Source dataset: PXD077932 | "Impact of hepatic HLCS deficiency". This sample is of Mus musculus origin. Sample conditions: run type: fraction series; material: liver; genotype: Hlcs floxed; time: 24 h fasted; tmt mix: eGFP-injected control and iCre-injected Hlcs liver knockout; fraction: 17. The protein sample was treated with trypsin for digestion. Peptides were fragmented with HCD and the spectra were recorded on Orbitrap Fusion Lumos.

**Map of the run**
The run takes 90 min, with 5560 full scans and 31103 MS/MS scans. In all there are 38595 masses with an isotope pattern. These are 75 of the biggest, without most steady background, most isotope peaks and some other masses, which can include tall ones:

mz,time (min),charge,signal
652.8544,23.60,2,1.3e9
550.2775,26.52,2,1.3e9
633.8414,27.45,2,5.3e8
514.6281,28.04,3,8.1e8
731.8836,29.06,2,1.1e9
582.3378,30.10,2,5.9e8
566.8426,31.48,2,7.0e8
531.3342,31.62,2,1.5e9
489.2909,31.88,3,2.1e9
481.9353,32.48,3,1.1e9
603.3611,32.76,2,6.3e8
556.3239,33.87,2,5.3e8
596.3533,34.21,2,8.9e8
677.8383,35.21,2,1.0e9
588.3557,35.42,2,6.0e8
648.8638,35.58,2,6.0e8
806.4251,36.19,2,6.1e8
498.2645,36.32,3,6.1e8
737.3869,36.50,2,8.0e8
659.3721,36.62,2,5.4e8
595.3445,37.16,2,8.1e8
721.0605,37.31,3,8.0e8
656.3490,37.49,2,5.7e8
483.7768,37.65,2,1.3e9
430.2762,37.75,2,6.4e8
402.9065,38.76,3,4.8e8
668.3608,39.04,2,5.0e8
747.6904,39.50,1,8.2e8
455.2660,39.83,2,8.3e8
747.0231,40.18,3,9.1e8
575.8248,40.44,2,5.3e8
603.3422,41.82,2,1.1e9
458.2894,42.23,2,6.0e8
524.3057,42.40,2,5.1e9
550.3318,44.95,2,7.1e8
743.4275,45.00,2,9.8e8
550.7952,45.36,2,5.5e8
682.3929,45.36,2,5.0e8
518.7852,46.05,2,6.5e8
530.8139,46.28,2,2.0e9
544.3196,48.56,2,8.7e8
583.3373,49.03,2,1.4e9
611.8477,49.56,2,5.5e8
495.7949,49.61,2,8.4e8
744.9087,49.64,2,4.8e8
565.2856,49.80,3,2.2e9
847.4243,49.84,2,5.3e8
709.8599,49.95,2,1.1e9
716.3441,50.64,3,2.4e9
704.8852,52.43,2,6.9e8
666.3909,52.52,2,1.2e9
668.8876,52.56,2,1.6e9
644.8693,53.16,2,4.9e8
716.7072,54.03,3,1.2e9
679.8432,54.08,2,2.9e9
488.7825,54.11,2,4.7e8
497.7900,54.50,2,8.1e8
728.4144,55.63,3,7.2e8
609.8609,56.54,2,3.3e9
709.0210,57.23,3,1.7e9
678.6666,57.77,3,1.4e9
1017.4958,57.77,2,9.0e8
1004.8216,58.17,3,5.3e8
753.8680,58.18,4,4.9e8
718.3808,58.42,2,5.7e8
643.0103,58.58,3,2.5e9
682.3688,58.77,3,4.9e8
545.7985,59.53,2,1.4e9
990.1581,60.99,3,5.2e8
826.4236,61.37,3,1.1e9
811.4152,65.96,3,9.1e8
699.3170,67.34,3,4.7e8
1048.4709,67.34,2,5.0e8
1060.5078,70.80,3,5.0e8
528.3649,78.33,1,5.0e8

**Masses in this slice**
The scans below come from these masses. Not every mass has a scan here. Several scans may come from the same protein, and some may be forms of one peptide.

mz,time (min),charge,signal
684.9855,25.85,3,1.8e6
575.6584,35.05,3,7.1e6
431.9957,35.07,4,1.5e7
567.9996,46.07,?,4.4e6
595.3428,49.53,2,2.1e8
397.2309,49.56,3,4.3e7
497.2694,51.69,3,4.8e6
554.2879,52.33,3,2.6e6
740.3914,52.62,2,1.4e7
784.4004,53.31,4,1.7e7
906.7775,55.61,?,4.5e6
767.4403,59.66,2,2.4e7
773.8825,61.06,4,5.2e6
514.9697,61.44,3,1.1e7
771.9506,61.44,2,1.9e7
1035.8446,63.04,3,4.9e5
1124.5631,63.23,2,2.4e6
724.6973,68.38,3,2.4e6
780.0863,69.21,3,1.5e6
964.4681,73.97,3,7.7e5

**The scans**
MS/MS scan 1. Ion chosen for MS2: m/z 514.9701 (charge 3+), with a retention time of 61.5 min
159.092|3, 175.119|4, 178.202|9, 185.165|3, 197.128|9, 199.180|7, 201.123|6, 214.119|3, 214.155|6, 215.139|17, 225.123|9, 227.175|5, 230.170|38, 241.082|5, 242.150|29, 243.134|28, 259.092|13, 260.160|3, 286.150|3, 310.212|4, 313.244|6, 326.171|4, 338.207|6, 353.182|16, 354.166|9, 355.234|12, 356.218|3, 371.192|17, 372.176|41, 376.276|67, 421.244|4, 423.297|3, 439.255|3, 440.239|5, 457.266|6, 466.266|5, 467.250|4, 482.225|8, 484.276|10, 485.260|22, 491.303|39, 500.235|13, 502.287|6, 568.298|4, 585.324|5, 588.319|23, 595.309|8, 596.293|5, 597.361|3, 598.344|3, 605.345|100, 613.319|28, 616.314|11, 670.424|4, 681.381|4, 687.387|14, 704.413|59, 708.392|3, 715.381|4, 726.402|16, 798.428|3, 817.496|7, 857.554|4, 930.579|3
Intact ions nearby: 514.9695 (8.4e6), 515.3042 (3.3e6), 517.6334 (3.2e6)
Fragment annotation: internal LI-28 = 199.18; internal VN = 214.12; internal LQ-28 = 214.16; a2 = 215.14; b2-18 = 225.12; internal LI = 227.18; whole tag = 230.17; internal EE-18 = 241.08; internal LQ = 242.15; b2 = 243.13; internal EE = 259.09; internal ELQ-18 = 353.18; b3-18 = 354.17; internal LQL = 355.23; internal ELQ = 371.19; b3 = 372.18; y1 = 376.28; a4 = 457.27; b4-18 = 467.25; internal ELQL = 484.28; b4 = 485.26; y2 = 491.30; internal EELQ = 500.24; a5 = 585.32; y3-17 = 588.32; b5-18 = 595.31; b5-17 = 596.29; y3 = 605.35; b5 = 613.32; y4-17 = 687.39; y4 = 704.41; b6-18 = 708.39; b6 = 726.40; y5 = 817.50; y6 = 930.58
Assignment: IEELQLIVNDK(tmt) (secure)

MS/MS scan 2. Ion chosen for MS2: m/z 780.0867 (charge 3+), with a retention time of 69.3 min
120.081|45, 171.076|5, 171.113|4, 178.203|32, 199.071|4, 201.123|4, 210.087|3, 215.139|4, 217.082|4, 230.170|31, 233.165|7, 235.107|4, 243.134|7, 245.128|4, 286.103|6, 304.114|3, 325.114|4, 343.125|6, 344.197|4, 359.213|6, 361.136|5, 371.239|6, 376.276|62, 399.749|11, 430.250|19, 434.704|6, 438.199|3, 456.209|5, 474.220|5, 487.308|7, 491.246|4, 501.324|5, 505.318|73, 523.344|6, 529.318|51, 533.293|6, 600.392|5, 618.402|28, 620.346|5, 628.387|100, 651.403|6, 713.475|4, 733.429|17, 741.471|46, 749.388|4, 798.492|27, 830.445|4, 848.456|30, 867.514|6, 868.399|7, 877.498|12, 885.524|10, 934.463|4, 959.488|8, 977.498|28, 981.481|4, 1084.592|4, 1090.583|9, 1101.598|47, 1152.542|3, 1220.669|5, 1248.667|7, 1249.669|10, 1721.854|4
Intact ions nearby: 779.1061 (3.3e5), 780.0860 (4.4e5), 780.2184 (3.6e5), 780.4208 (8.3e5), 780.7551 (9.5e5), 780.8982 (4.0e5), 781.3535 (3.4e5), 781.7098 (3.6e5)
Fragment annotation: F immonium = 120.08; internal AV = 171.11; internal TD-18 = 199.07; internal LE-28 = 215.14; internal TD = 217.08; whole tag = 230.17; internal LE = 243.13; internal STD-18 = 286.10; internal STD = 304.11; b1 = 359.21; internal GSTD = 361.14; y1 = 376.28; b2 = 430.25; y2-18 = 487.31; a3 = 501.32; y2 = 505.32; b3 = 529.32; y3-18 = 600.39; y3 = 618.40; b4 = 628.39; a5 = 713.48; y4 = 733.43; b5 = 741.47; b6 = 798.49; y5-18 = 830.45; y5 = 848.46; b7-18 = 867.51; b7 = 885.52; y6-18 = 959.49; y6 = 977.50; y7 = 1090.58; b9 = 1101.60; a10 = 1220.67; b10 = 1248.67; b10 M+1 = 1249.67
Assignment: (tmt)-EAVVLGSTDFLEDDIEK(tmt) (secure)

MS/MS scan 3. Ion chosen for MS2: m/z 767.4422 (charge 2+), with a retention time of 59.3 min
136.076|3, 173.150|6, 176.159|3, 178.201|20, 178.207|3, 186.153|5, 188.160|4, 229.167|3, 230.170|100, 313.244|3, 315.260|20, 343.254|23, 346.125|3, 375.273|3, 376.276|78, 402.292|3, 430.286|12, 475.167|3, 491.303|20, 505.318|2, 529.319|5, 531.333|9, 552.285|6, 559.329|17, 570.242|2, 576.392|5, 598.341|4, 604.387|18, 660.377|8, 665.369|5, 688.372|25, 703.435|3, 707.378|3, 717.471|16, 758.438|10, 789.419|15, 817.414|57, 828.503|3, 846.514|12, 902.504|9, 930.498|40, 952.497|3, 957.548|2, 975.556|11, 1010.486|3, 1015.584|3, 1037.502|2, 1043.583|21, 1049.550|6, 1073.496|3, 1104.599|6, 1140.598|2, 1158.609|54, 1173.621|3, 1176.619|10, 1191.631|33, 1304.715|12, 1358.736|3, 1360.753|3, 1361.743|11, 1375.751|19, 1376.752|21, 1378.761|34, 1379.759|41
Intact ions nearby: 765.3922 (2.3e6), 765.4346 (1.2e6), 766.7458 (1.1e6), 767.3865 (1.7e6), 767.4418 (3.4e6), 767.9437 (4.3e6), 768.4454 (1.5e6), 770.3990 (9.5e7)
Fragment annotation: whole tag = 230.17; a1 = 315.26; b1 = 343.25; internal SEE = 346.13; y1 = 376.28; a2 = 402.29; b2 = 430.29; internal SEEE = 475.17; y2 = 491.30; a3 = 531.33; b3 = 559.33; y3 = 604.39; a4 = 660.38; b4 = 688.37; y4 = 717.47; prec-18(2+) = 758.44; a5 = 789.42; b5 = 817.41; y5-18 = 828.50; y5 = 846.51; a6 = 902.50; b6 = 930.50; y6-18 = 957.55; y6 = 975.56; a7 = 1015.58; b7 = 1043.58; y7 = 1104.60; b8-18 = 1140.60; b8 = 1158.61; y8-18 = 1173.62; y8 = 1191.63
Assignment: (tmt)-LSEEELLDK(tmt) (secure)

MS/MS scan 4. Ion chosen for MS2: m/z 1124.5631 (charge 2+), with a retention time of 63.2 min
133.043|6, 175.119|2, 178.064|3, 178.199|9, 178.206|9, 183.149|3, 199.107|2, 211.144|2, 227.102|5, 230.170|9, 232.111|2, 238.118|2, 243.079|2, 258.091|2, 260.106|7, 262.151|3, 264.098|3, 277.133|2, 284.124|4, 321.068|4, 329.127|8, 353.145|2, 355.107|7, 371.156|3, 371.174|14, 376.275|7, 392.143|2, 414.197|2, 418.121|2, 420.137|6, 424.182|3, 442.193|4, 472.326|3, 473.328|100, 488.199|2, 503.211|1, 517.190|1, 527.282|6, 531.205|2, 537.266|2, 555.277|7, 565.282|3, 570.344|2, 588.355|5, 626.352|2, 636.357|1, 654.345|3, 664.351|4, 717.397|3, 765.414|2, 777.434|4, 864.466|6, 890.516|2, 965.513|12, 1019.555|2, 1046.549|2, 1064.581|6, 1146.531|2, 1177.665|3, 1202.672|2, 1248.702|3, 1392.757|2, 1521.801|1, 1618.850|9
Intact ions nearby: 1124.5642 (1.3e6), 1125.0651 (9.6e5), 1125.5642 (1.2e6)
Fragment annotation: C(cam) immonium = 133.04; internal PL-28 = 183.15; internal PE-28 = 199.11; internal PL = 211.14; internal PE = 227.10; whole tag = 230.17; a2 = 232.11; internal C(cam)P = 258.09; b2 = 260.11; internal PEG = 284.12; internal C(cam)C(cam) = 321.07; internal PEGS = 371.16; internal C(cam)PL = 371.17; y1 = 376.28; a3 = 392.14; internal C(cam)C(cam)P = 418.12; b3 = 420.14; internal PEGSA = 442.19; y2 = 473.33; b4 = 517.19; internal C(cam)C(cam)PL = 531.21; internal PEGSAL = 555.28; y3-18 = 570.34; y3 = 588.36; y4 = 717.40; y5 = 864.47; y6 = 965.51; y7 = 1064.58; y8 = 1177.67; y9 = 1248.70; y11 = 1392.76; y12 = 1521.80; y13 = 1618.85
Assignment: VC(cam)C(cam)PLPEGSALVTFEDPK(tmt) (secure)

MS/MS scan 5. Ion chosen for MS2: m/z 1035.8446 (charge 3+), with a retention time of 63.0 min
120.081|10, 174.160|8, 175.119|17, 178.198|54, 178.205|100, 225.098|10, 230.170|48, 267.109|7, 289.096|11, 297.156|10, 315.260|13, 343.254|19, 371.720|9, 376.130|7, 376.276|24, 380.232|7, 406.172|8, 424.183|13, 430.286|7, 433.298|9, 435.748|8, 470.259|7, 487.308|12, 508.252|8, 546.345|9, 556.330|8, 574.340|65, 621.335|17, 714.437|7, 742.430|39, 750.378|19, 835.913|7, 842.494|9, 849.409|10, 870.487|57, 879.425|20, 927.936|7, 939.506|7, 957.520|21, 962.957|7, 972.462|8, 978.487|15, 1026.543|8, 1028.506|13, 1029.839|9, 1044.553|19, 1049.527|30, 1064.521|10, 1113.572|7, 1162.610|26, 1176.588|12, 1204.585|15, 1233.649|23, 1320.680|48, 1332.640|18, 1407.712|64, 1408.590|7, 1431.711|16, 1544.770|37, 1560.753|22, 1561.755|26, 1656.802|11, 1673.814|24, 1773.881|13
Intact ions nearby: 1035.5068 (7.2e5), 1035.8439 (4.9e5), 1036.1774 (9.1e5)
Fragment annotation: F immonium = 120.08; y1 = 175.12; internal HS = 225.10; whole tag = 230.17; internal EH = 267.11; internal C(cam)Q = 289.10; internal PAQ = 297.16; a1 = 315.26; b1 = 343.25; internal SC(cam)Q = 376.13; b2 = 430.29; b3 = 487.31; y4 = 508.25; a4 = 546.35; b4-18 = 556.33; b4 = 574.34; y5 = 621.34; a6 = 714.44; b6 = 742.43; y6 = 750.38; a7 = 842.49; b14(2+) = 849.41; b7 = 870.49; y7 = 879.43; b16-17(2+) = 927.94; b8-18 = 939.51; b8 = 957.52; b17-18(2+) = 962.96; y8 = 978.49; b9-18 = 1026.54; b18(2+) = 1028.51; prec-17(3+) = 1029.84; b9 = 1044.55; y9 = 1049.53; y10 = 1162.61; a10 = 1176.59; b10 = 1204.59; y11 = 1233.65; y12 = 1320.68; b11 = 1332.64; y13 = 1407.71; b12 = 1431.71; y14 = 1544.77; b13 = 1560.75; b13 M+1 = 1561.76; y15 = 1673.81
Assignment: (tmt)-ISGSPAQSSC(cam)QVEHSSALAVEELGFER as its M+1 isotope (secure)

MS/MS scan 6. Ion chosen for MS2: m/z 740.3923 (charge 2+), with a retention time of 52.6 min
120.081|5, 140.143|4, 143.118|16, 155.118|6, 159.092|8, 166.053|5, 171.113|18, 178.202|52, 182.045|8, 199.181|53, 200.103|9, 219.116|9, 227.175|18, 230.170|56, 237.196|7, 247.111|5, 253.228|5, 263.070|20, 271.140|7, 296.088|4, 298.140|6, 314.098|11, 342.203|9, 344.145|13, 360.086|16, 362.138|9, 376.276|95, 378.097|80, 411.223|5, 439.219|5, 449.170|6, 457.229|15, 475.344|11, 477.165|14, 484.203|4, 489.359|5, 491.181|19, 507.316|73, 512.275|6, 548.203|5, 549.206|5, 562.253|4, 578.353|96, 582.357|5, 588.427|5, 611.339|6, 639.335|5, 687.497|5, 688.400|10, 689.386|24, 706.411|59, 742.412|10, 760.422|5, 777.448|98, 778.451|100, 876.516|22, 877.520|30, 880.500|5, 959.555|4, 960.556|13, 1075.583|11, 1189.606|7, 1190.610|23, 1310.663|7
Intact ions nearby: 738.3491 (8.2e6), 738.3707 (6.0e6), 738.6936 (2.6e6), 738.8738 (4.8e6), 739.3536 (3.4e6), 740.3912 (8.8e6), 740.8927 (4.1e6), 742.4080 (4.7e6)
Fragment annotation: internal VA-28 = 143.12; internal VA = 171.11; a2 = 199.18; internal AQ = 200.10; internal M(ox)V-28 = 219.12; b2 = 227.18; whole tag = 230.17; internal M(ox)V = 247.11; internal DM(ox) = 263.07; internal AQA = 271.14; b3 = 342.20; internal IDD = 344.15; internal DM(ox)V = 362.14; y1 = 376.28; internal DDM(ox) = 378.10; b4-18 = 439.22; b4 = 457.23; internal DDM(ox)V = 477.17; internal IDDM(ox) = 491.18; y2 = 507.32; y7(2+) = 512.28; y3 = 578.35; b6-64 = 639.34; y4-18 = 688.40; y4-17 = 689.39; y4 = 706.41; y5-17 = 760.42; y5 = 777.45; y6 = 876.52; y7-64 = 959.56; y9-64 = 1189.61
Assignment: LIDDM(ox)VAQAMK(tmt) (secure)

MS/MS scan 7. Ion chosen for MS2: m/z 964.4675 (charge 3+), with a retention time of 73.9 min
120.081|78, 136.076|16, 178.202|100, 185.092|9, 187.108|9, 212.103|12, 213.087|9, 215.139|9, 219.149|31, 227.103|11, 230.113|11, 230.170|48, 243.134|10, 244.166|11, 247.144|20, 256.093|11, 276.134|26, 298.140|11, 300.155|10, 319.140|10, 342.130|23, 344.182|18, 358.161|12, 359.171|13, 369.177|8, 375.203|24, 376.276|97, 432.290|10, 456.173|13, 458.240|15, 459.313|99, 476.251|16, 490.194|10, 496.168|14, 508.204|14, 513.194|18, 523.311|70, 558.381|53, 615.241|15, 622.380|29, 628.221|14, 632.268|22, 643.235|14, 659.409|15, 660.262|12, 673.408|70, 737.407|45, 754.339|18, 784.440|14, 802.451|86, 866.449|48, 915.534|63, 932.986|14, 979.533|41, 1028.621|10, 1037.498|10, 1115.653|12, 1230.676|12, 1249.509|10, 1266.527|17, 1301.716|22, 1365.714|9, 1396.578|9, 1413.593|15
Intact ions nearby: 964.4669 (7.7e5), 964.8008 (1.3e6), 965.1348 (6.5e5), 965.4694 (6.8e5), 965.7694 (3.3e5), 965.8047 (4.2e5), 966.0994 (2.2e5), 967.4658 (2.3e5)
Fragment annotation: F immonium = 120.08; Y immonium = 136.08; a2 = 219.15; whole tag = 230.17; b2 = 247.14; internal IAD = 300.16; internal NGF = 319.14; internal DPE = 342.13; internal LED = 358.16; b3 = 375.20; y1 = 376.28; internal PEDN = 456.17; b4-18 = 458.24; y2-64 = 459.31; b4 = 476.25; internal QTYD = 508.20; internal PEDNG = 513.19; y2 = 523.31; y3-64 = 558.38; y3 = 622.38; internal PEDNGF = 660.26; y4-64 = 673.41; y4 = 737.41; b6 = 754.34; y5-64 = 802.45; y5 = 866.45; y6-64 = 915.53; y6 = 979.53; y7-64 = 1028.62; y8-64 = 1115.65; y9-64 = 1230.68; b11-17 = 1249.51; b11 = 1266.53; y10-64 = 1301.72; y10 = 1365.71; b12-17 = 1396.58; b12 = 1413.59
Assignment: VFQTYDPEDNGFIADSLLEDVM(ox)K(tmt) (secure)

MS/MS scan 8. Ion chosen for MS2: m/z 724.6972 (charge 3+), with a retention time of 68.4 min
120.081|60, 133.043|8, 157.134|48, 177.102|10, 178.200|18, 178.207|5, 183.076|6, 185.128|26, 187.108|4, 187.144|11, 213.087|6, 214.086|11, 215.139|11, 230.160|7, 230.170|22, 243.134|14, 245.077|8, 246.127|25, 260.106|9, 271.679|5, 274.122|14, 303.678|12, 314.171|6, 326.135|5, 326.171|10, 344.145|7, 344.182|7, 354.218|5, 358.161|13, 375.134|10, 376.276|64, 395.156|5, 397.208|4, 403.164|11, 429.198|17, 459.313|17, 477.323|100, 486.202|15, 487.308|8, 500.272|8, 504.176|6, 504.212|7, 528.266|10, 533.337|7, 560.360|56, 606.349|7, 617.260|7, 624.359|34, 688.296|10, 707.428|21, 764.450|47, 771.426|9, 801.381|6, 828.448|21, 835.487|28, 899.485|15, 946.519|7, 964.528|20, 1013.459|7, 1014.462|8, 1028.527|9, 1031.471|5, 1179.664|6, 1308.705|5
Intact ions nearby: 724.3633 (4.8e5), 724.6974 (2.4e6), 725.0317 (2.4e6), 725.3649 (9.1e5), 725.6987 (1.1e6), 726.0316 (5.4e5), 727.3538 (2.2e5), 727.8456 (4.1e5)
Fragment annotation: F immonium = 120.08; C(cam) immonium = 133.04; a2 = 157.13; b2 = 185.13; internal TI-28 = 187.14; internal TI = 215.14; y2-18(2+) = 230.16; whole tag = 230.17; internal LE = 243.13; internal ED = 245.08; internal C(cam)I-28 = 246.13; internal VC(cam) = 260.11; internal C(cam)I = 274.12; y3-18(2+) = 303.68; b3 = 314.17; internal EDV-18 = 326.14; internal IET-18 = 326.17; internal EDV = 344.15; internal IET = 344.18; internal LED = 358.16; internal DVC(cam) = 375.13; y1 = 376.28; internal C(cam)IE = 403.16; b4 = 429.20; y2-18 = 459.31; y2 = 477.32; a5 = 500.27; internal EDVC(cam) = 504.18; internal C(cam)IET = 504.21; b5 = 528.27; y3-64 = 560.36; y3-18 = 606.35; y3 = 624.36; b6 = 688.30; y4-64 = 707.43; y5-64 = 764.45; y4 = 771.43; b7 = 801.38; y5 = 828.45; y6-64 = 835.49; y6 = 899.49; y7-64 = 964.53; b9-18 = 1013.46; b9-18 M+1 = 1014.46; y7 = 1028.53; b9 = 1031.47
Assignment: ALEDVC(cam)IETIEAGFM(ox)TK(tmt) (secure)

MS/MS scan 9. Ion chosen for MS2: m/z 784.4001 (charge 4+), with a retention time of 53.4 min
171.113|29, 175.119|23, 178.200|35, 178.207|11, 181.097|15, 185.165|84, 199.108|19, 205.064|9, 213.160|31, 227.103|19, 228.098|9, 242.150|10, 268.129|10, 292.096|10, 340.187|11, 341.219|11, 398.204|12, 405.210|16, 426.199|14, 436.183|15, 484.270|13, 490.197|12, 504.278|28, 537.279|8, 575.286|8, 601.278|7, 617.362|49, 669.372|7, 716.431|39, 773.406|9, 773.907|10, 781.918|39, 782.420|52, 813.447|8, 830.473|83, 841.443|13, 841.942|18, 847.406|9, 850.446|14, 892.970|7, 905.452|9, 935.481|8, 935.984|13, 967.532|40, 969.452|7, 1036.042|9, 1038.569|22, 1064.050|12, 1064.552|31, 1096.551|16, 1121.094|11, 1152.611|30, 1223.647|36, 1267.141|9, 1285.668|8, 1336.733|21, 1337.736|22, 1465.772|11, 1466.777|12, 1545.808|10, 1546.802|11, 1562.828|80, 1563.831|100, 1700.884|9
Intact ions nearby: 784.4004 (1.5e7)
Fragment annotation: internal IG = 171.11; y1 = 175.12; internal PT-18 = 181.10; internal VI-28 = 185.17; internal PT = 199.11; internal GM(ox) = 205.06; internal VI = 213.16; internal PE = 227.10; internal SGM(ox) = 292.10; internal PEL = 340.19; y3 = 405.21; y8(2+) = 484.27; internal PTSGM(ox) = 490.20; y4 = 504.28; y5 = 617.36; y6 = 716.43; y14-17(2+) = 773.41; y14-17(2+) M+1 = 773.91; y14(2+) = 781.92; y14(2+) M+1 = 782.42; y7-17 = 813.45; y7 = 830.47; y15-18(2+) = 841.44; y15-17(2+) = 841.94; y15(2+) = 850.45; y8 = 967.53; y9 = 1038.57; y10 = 1152.61; y11 = 1223.65; y12 = 1336.73; y12 M+1 = 1337.74; y13 = 1465.77; y13 M+1 = 1466.78; y14-17 = 1545.81; y14-17 M+1 = 1546.80; y14 = 1562.83; y14 M+1 = 1563.83
Assignment: (tmt)-QPTSGM(ox)IGSLSMHPELANAHNVIVTER (probable) or (tmt)-QPTSGMIGSLSM(ox)HPELANAHNVIVTER (outside chance)

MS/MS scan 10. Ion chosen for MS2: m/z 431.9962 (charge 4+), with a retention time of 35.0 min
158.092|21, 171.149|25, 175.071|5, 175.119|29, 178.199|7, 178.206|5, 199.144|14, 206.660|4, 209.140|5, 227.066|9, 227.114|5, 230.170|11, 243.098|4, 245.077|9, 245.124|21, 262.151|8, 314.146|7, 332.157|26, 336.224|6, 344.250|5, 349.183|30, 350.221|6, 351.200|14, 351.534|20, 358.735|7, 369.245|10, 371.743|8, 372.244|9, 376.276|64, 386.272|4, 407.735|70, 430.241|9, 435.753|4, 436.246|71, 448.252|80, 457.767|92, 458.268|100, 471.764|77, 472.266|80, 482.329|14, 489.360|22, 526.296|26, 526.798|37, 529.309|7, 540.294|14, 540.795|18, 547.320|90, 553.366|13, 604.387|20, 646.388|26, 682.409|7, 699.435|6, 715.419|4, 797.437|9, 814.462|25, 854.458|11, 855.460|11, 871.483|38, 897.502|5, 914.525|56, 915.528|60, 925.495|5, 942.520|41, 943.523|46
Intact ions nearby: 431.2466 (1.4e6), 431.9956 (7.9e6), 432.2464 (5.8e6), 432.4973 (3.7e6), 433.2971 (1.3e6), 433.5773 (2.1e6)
Fragment annotation: y1-17 = 158.09; internal VV-28 = 171.15; internal SS = 175.07; y1 = 175.12; internal VV = 199.14; internal ED-18 = 227.07; whole tag = 230.17; internal ED = 245.08; y2-17 = 245.12; y2 = 262.15; y3-17 = 332.16; y3 = 349.18; b4(2+) = 350.22; b1 = 386.27; b5(2+) = 407.74; y4-18 = 430.24; b6(2+) = 436.25; y4 = 448.25; b7(2+) = 471.76; b7(2+) M+1 = 472.27; b2-17 = 482.33; y5-18 = 529.31; b8(2+) = 540.29; b8(2+) M+1 = 540.80; y5 = 547.32; b3-17 = 553.37; y6 = 646.39; b4-17 = 682.41; b4 = 699.44; b5-17 = 797.44; b5 = 814.46; b6-17 = 854.46; b6-17 M+1 = 855.46; b6 = 871.48; a7 = 914.53; a7 M+1 = 915.53; b7-17 = 925.50; b7 = 942.52; b7 M+1 = 943.52
Assignment: (tmt)-RLAEDGAHVVVSSR (secure)

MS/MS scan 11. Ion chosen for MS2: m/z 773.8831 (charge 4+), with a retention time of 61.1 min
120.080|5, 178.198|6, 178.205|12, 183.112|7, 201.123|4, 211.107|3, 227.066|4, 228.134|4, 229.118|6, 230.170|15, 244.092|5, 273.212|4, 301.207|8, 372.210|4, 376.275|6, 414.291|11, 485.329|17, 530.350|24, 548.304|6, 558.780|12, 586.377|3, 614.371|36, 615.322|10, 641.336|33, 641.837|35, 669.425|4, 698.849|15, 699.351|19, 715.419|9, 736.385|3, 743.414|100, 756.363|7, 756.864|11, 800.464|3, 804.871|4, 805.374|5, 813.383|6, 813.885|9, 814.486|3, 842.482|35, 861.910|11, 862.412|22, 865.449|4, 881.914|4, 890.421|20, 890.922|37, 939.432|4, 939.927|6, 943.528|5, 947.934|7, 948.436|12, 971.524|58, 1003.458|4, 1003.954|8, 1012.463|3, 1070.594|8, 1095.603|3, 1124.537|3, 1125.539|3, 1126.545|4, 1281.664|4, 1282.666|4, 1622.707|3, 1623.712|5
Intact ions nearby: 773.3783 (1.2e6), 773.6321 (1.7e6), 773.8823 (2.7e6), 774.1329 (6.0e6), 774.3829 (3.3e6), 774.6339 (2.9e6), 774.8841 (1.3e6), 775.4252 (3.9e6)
Fragment annotation: F immonium = 120.08; internal EV-28 = 201.12; internal EV-18 = 211.11; internal VQ = 228.13; internal EV = 229.12; whole tag = 230.17; internal QD = 244.09; a1 = 273.21; b1 = 301.21; y1 = 376.28; b2 = 414.29; b3 = 485.33; y3 = 530.35; y7(2+) = 548.30; a4 = 586.38; b4 = 614.37; y9(2+) = 641.34; y9(2+) M+1 = 641.84; y4-17 = 669.43; y10(2+) = 698.85; y10(2+) M+1 = 699.35; a5 = 715.42; b5 = 743.41; y11(2+) = 756.36; y11(2+) M+1 = 756.86; y5-17 = 800.46; y12-17(2+) = 804.87; y12-17(2+) M+1 = 805.37; y12(2+) = 813.38; y12(2+) M+1 = 813.89; a6 = 814.49; b6 = 842.48; y13(2+) = 861.91; y13(2+) M+1 = 862.41; y14-17(2+) = 881.91; y14(2+) = 890.42; y14(2+) M+1 = 890.92; a7 = 943.53; y15(2+) = 947.93; y15(2+) M+1 = 948.44; b7 = 971.52; y16-17(2+) = 1003.46; y16-17(2+) M+1 = 1003.95; b8 = 1070.59; y7 = 1095.60; y9 = 1281.66; y9 M+1 = 1282.67
Assignment: (tmt)-ALAEEVEVQDGPNDDGEMFMRPGK(tmt) (secure)

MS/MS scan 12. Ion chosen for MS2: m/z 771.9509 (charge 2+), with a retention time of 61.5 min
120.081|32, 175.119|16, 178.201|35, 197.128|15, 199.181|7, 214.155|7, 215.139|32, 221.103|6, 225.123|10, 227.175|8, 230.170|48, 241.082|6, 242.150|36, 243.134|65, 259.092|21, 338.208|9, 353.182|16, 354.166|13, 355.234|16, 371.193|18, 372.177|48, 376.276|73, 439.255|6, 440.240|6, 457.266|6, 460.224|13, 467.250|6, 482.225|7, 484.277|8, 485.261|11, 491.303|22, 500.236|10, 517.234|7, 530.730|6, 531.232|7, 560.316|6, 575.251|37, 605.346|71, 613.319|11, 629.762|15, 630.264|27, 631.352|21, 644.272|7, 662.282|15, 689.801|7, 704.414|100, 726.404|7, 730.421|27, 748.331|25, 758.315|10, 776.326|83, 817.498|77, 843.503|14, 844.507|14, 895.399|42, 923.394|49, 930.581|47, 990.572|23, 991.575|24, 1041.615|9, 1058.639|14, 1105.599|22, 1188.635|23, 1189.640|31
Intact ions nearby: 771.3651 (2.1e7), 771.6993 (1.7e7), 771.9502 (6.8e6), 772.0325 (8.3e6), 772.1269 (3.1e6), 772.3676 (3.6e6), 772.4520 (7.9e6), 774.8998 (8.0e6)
Same neutral mass as scan 1, at another charge and at about the same time. Recurring here: that scan's b5, b6, y1, y2, y3, y4, y5 and y6.
Fragment annotation: internal LI-28 = 199.18; internal LQ-28 = 214.16; a2 = 215.14; b2-18 = 225.12; internal LI = 227.18; whole tag = 230.17; internal EE-18 = 241.08; internal LQ = 242.15; b2 = 243.13; internal EE = 259.09; internal ELQ-18 = 353.18; b3-18 = 354.17; internal LQL = 355.23; internal ELQ = 371.19; b3 = 372.18; y1 = 376.28; a4 = 457.27; b4-18 = 467.25; internal ELQL = 484.28; b4 = 485.26; y2 = 491.30; internal EELQ = 500.24; y3 = 605.35; b5 = 613.32; y4 = 704.41; b6 = 726.40; y5 = 817.50; y6 = 930.58; y7-17 = 1041.62; y7 = 1058.64
Assignment: IEELQLIVNDK(tmt) (secure)

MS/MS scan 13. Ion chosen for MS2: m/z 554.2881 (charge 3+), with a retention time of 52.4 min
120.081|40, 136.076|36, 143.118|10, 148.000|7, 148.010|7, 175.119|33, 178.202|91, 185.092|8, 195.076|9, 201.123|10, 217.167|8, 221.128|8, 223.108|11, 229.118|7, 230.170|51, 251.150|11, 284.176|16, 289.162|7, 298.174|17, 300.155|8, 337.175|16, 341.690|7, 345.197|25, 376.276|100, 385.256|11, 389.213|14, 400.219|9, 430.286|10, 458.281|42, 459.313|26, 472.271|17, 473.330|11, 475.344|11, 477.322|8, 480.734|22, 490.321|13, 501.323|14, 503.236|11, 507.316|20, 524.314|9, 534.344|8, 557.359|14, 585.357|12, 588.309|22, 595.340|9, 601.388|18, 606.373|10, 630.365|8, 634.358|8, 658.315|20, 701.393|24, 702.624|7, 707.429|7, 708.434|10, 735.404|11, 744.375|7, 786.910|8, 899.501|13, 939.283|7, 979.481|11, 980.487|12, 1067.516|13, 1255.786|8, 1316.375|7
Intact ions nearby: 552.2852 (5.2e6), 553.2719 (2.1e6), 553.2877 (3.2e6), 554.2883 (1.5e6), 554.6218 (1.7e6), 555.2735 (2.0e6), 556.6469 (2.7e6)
Fragment annotation: Y immonium = 136.08; y1 = 175.12; whole tag = 230.17; y2 = 289.16; b3(2+) = 298.17; internal GIE = 300.16; b4(2+) = 341.69; b1 = 345.20; a2 = 430.29; b2 = 458.28; b6(2+) = 480.73; y5 = 588.31; b3 = 595.34; y6 = 701.39; y8 = 979.48; y8 M+1 = 980.49
Assignment: (tmt)-DLHSYDLGIENR (secure)

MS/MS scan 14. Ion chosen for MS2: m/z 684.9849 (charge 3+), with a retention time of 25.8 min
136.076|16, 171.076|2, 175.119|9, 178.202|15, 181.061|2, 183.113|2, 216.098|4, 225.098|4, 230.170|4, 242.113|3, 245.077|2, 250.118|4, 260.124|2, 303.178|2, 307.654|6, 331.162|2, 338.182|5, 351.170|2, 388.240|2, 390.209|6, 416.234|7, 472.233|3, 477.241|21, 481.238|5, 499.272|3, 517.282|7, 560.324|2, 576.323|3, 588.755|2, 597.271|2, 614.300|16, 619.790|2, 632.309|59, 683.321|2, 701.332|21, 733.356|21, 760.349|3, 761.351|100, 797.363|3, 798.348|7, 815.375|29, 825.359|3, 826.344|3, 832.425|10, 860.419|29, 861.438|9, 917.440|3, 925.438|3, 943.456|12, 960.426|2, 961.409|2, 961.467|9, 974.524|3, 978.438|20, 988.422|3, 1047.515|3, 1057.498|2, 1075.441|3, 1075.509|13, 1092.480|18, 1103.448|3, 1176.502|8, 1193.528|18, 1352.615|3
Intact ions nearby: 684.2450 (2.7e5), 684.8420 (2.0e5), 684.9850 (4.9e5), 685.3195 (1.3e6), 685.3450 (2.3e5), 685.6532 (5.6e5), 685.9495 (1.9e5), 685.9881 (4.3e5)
Fragment annotation: Y immonium = 136.08; y1 = 175.12; internal TN = 216.10; internal SH = 225.10; whole tag = 230.17; internal DE = 245.08; y2 = 303.18; y5(2+) = 307.65; y6(2+) = 351.17; a2 = 388.24; y3 = 390.21; b2 = 416.23; y4 = 477.24; b3-18 = 499.27; b3 = 517.28; y10-17(2+) = 588.76; y10(2+) = 597.27; y5 = 614.30; b4 = 632.31; y6-18 = 683.32; y6 = 701.33; a5 = 733.36; b5 = 761.35; y7-18 = 797.36; y7-17 = 798.35; y7 = 815.38; a6 = 832.43; b6 = 860.42; b7-18 = 943.46; y8-18 = 960.43; y8-17 = 961.41; b7 = 961.47; y8 = 978.44; a8 = 1047.52; b8-18 = 1057.50; b8 = 1075.51; y9 = 1092.48; y10-17 = 1176.50; y10 = 1193.53; b10 = 1352.62
Assignment: (tmt)-GETDEVTNYNSHSSQR (secure)

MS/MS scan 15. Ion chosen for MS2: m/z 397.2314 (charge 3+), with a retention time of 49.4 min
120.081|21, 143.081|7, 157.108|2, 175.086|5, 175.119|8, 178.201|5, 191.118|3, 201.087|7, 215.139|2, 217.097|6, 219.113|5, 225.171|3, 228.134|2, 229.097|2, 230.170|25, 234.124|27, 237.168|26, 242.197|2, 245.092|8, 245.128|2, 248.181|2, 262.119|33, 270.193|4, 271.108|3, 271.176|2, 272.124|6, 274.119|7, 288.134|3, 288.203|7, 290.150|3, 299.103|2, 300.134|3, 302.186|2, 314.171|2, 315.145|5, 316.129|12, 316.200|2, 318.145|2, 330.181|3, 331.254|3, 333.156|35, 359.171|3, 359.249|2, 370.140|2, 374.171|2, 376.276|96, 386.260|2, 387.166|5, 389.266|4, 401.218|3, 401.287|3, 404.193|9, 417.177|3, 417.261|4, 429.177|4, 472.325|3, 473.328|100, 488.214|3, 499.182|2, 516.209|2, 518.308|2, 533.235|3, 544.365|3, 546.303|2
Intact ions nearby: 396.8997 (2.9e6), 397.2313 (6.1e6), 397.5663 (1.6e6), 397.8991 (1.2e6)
Fragment annotation: F immonium = 120.08; internal AA = 143.08; internal FA-28 = 191.12; internal AE = 201.09; internal FA = 219.11; whole tag = 230.17; a2 = 234.12; y2(2+) = 237.17; b2-17 = 245.09; b2 = 262.12; internal AAE = 272.12; internal FAA = 290.15; internal AEL = 314.17; b3-18 = 315.15; b3-17 = 316.13; b3 = 333.16; y1-17 = 359.25; y1 = 376.28; b4-17 = 387.17; b4 = 404.19; y2 = 473.33; b5-17 = 516.21; b5 = 533.24; y3 = 544.37
Assignment: NFAAELAPK(tmt) (secure)

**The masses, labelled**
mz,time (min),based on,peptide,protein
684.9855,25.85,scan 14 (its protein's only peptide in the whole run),(tmt)-GETDEVTNYNSHSSQR,Dixdc1 (rests on one peptide)
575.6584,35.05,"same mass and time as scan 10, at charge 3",(tmt)-RLAEDGAHVVVSSR,Dhrs4
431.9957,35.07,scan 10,(tmt)-RLAEDGAHVVVSSR,Dhrs4
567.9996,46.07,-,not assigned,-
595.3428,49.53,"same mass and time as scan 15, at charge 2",NFAAELAPK(tmt),Dhrs4
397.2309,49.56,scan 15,NFAAELAPK(tmt),Dhrs4
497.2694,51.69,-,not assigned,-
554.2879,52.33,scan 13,(tmt)-DLHSYDLGIENR,Idh1
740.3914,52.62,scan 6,LIDDM(ox)VAQAMK(tmt),Idh1
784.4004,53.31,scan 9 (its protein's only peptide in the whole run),(tmt)-QPTSGM(ox)IGSLSMHPELANAHNVIVTER (site uncertain),"DSG1 of Homo sapiens, a contaminant (rests on one peptide)"
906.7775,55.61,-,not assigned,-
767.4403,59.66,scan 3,(tmt)-LSEEELLDK(tmt),Ifi35
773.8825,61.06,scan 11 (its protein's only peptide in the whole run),(tmt)-ALAEEVEVQDGPNDDGEMFMRPGK(tmt),Cyc1 (rests on one peptide)
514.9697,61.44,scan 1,IEELQLIVNDK(tmt),Psmc5
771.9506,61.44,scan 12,IEELQLIVNDK(tmt),Psmc5
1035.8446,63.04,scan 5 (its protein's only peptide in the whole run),(tmt)-ISGSPAQSSC(cam)QVEHSSALAVEELGFER as its M+1 isotope,Mindy3 (rests on one peptide)
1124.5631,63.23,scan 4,VC(cam)C(cam)PLPEGSALVTFEDPK(tmt),Ifi35
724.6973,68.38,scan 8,ALEDVC(cam)IETIEAGFM(ox)TK(tmt),Idh1
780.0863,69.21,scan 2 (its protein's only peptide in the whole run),(tmt)-EAVVLGSTDFLEDDIEK(tmt),Desi2 (rests on one peptide)
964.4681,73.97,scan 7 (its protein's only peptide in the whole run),VFQTYDPEDNGFIADSLLEDVM(ox)K(tmt),Mindy3 (rests on one peptide)

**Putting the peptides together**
- Scans 3 and 4: 2 peptides of Interferon-induced 35 kDa protein homolog (Ifi35, Q9D8C4). These scans cover residues 72-89 and 146-154 of its 286 residues.
- Scans 5 and 7: 2 peptides of Ubiquitin carboxyl-terminal hydrolase MINDY-3 (Mindy3, Q9CV28). These scans cover residues 121-147 and 310-332 of its 444 residues.
- Scans 6, 8 and 13: 3 peptides of Isocitrate dehydrogenase [NADP] cytoplasmic (Idh1, O88844). These scans cover residues 38-49, 250-260 and 358-374 of its 414 residues.
- Scans 10 and 15: 2 peptides of Dehydrogenase/reductase SDR family member 4 (Dhrs4, Q99LB2). These scans cover residues 52-65 and 196-204 of its 279 residues.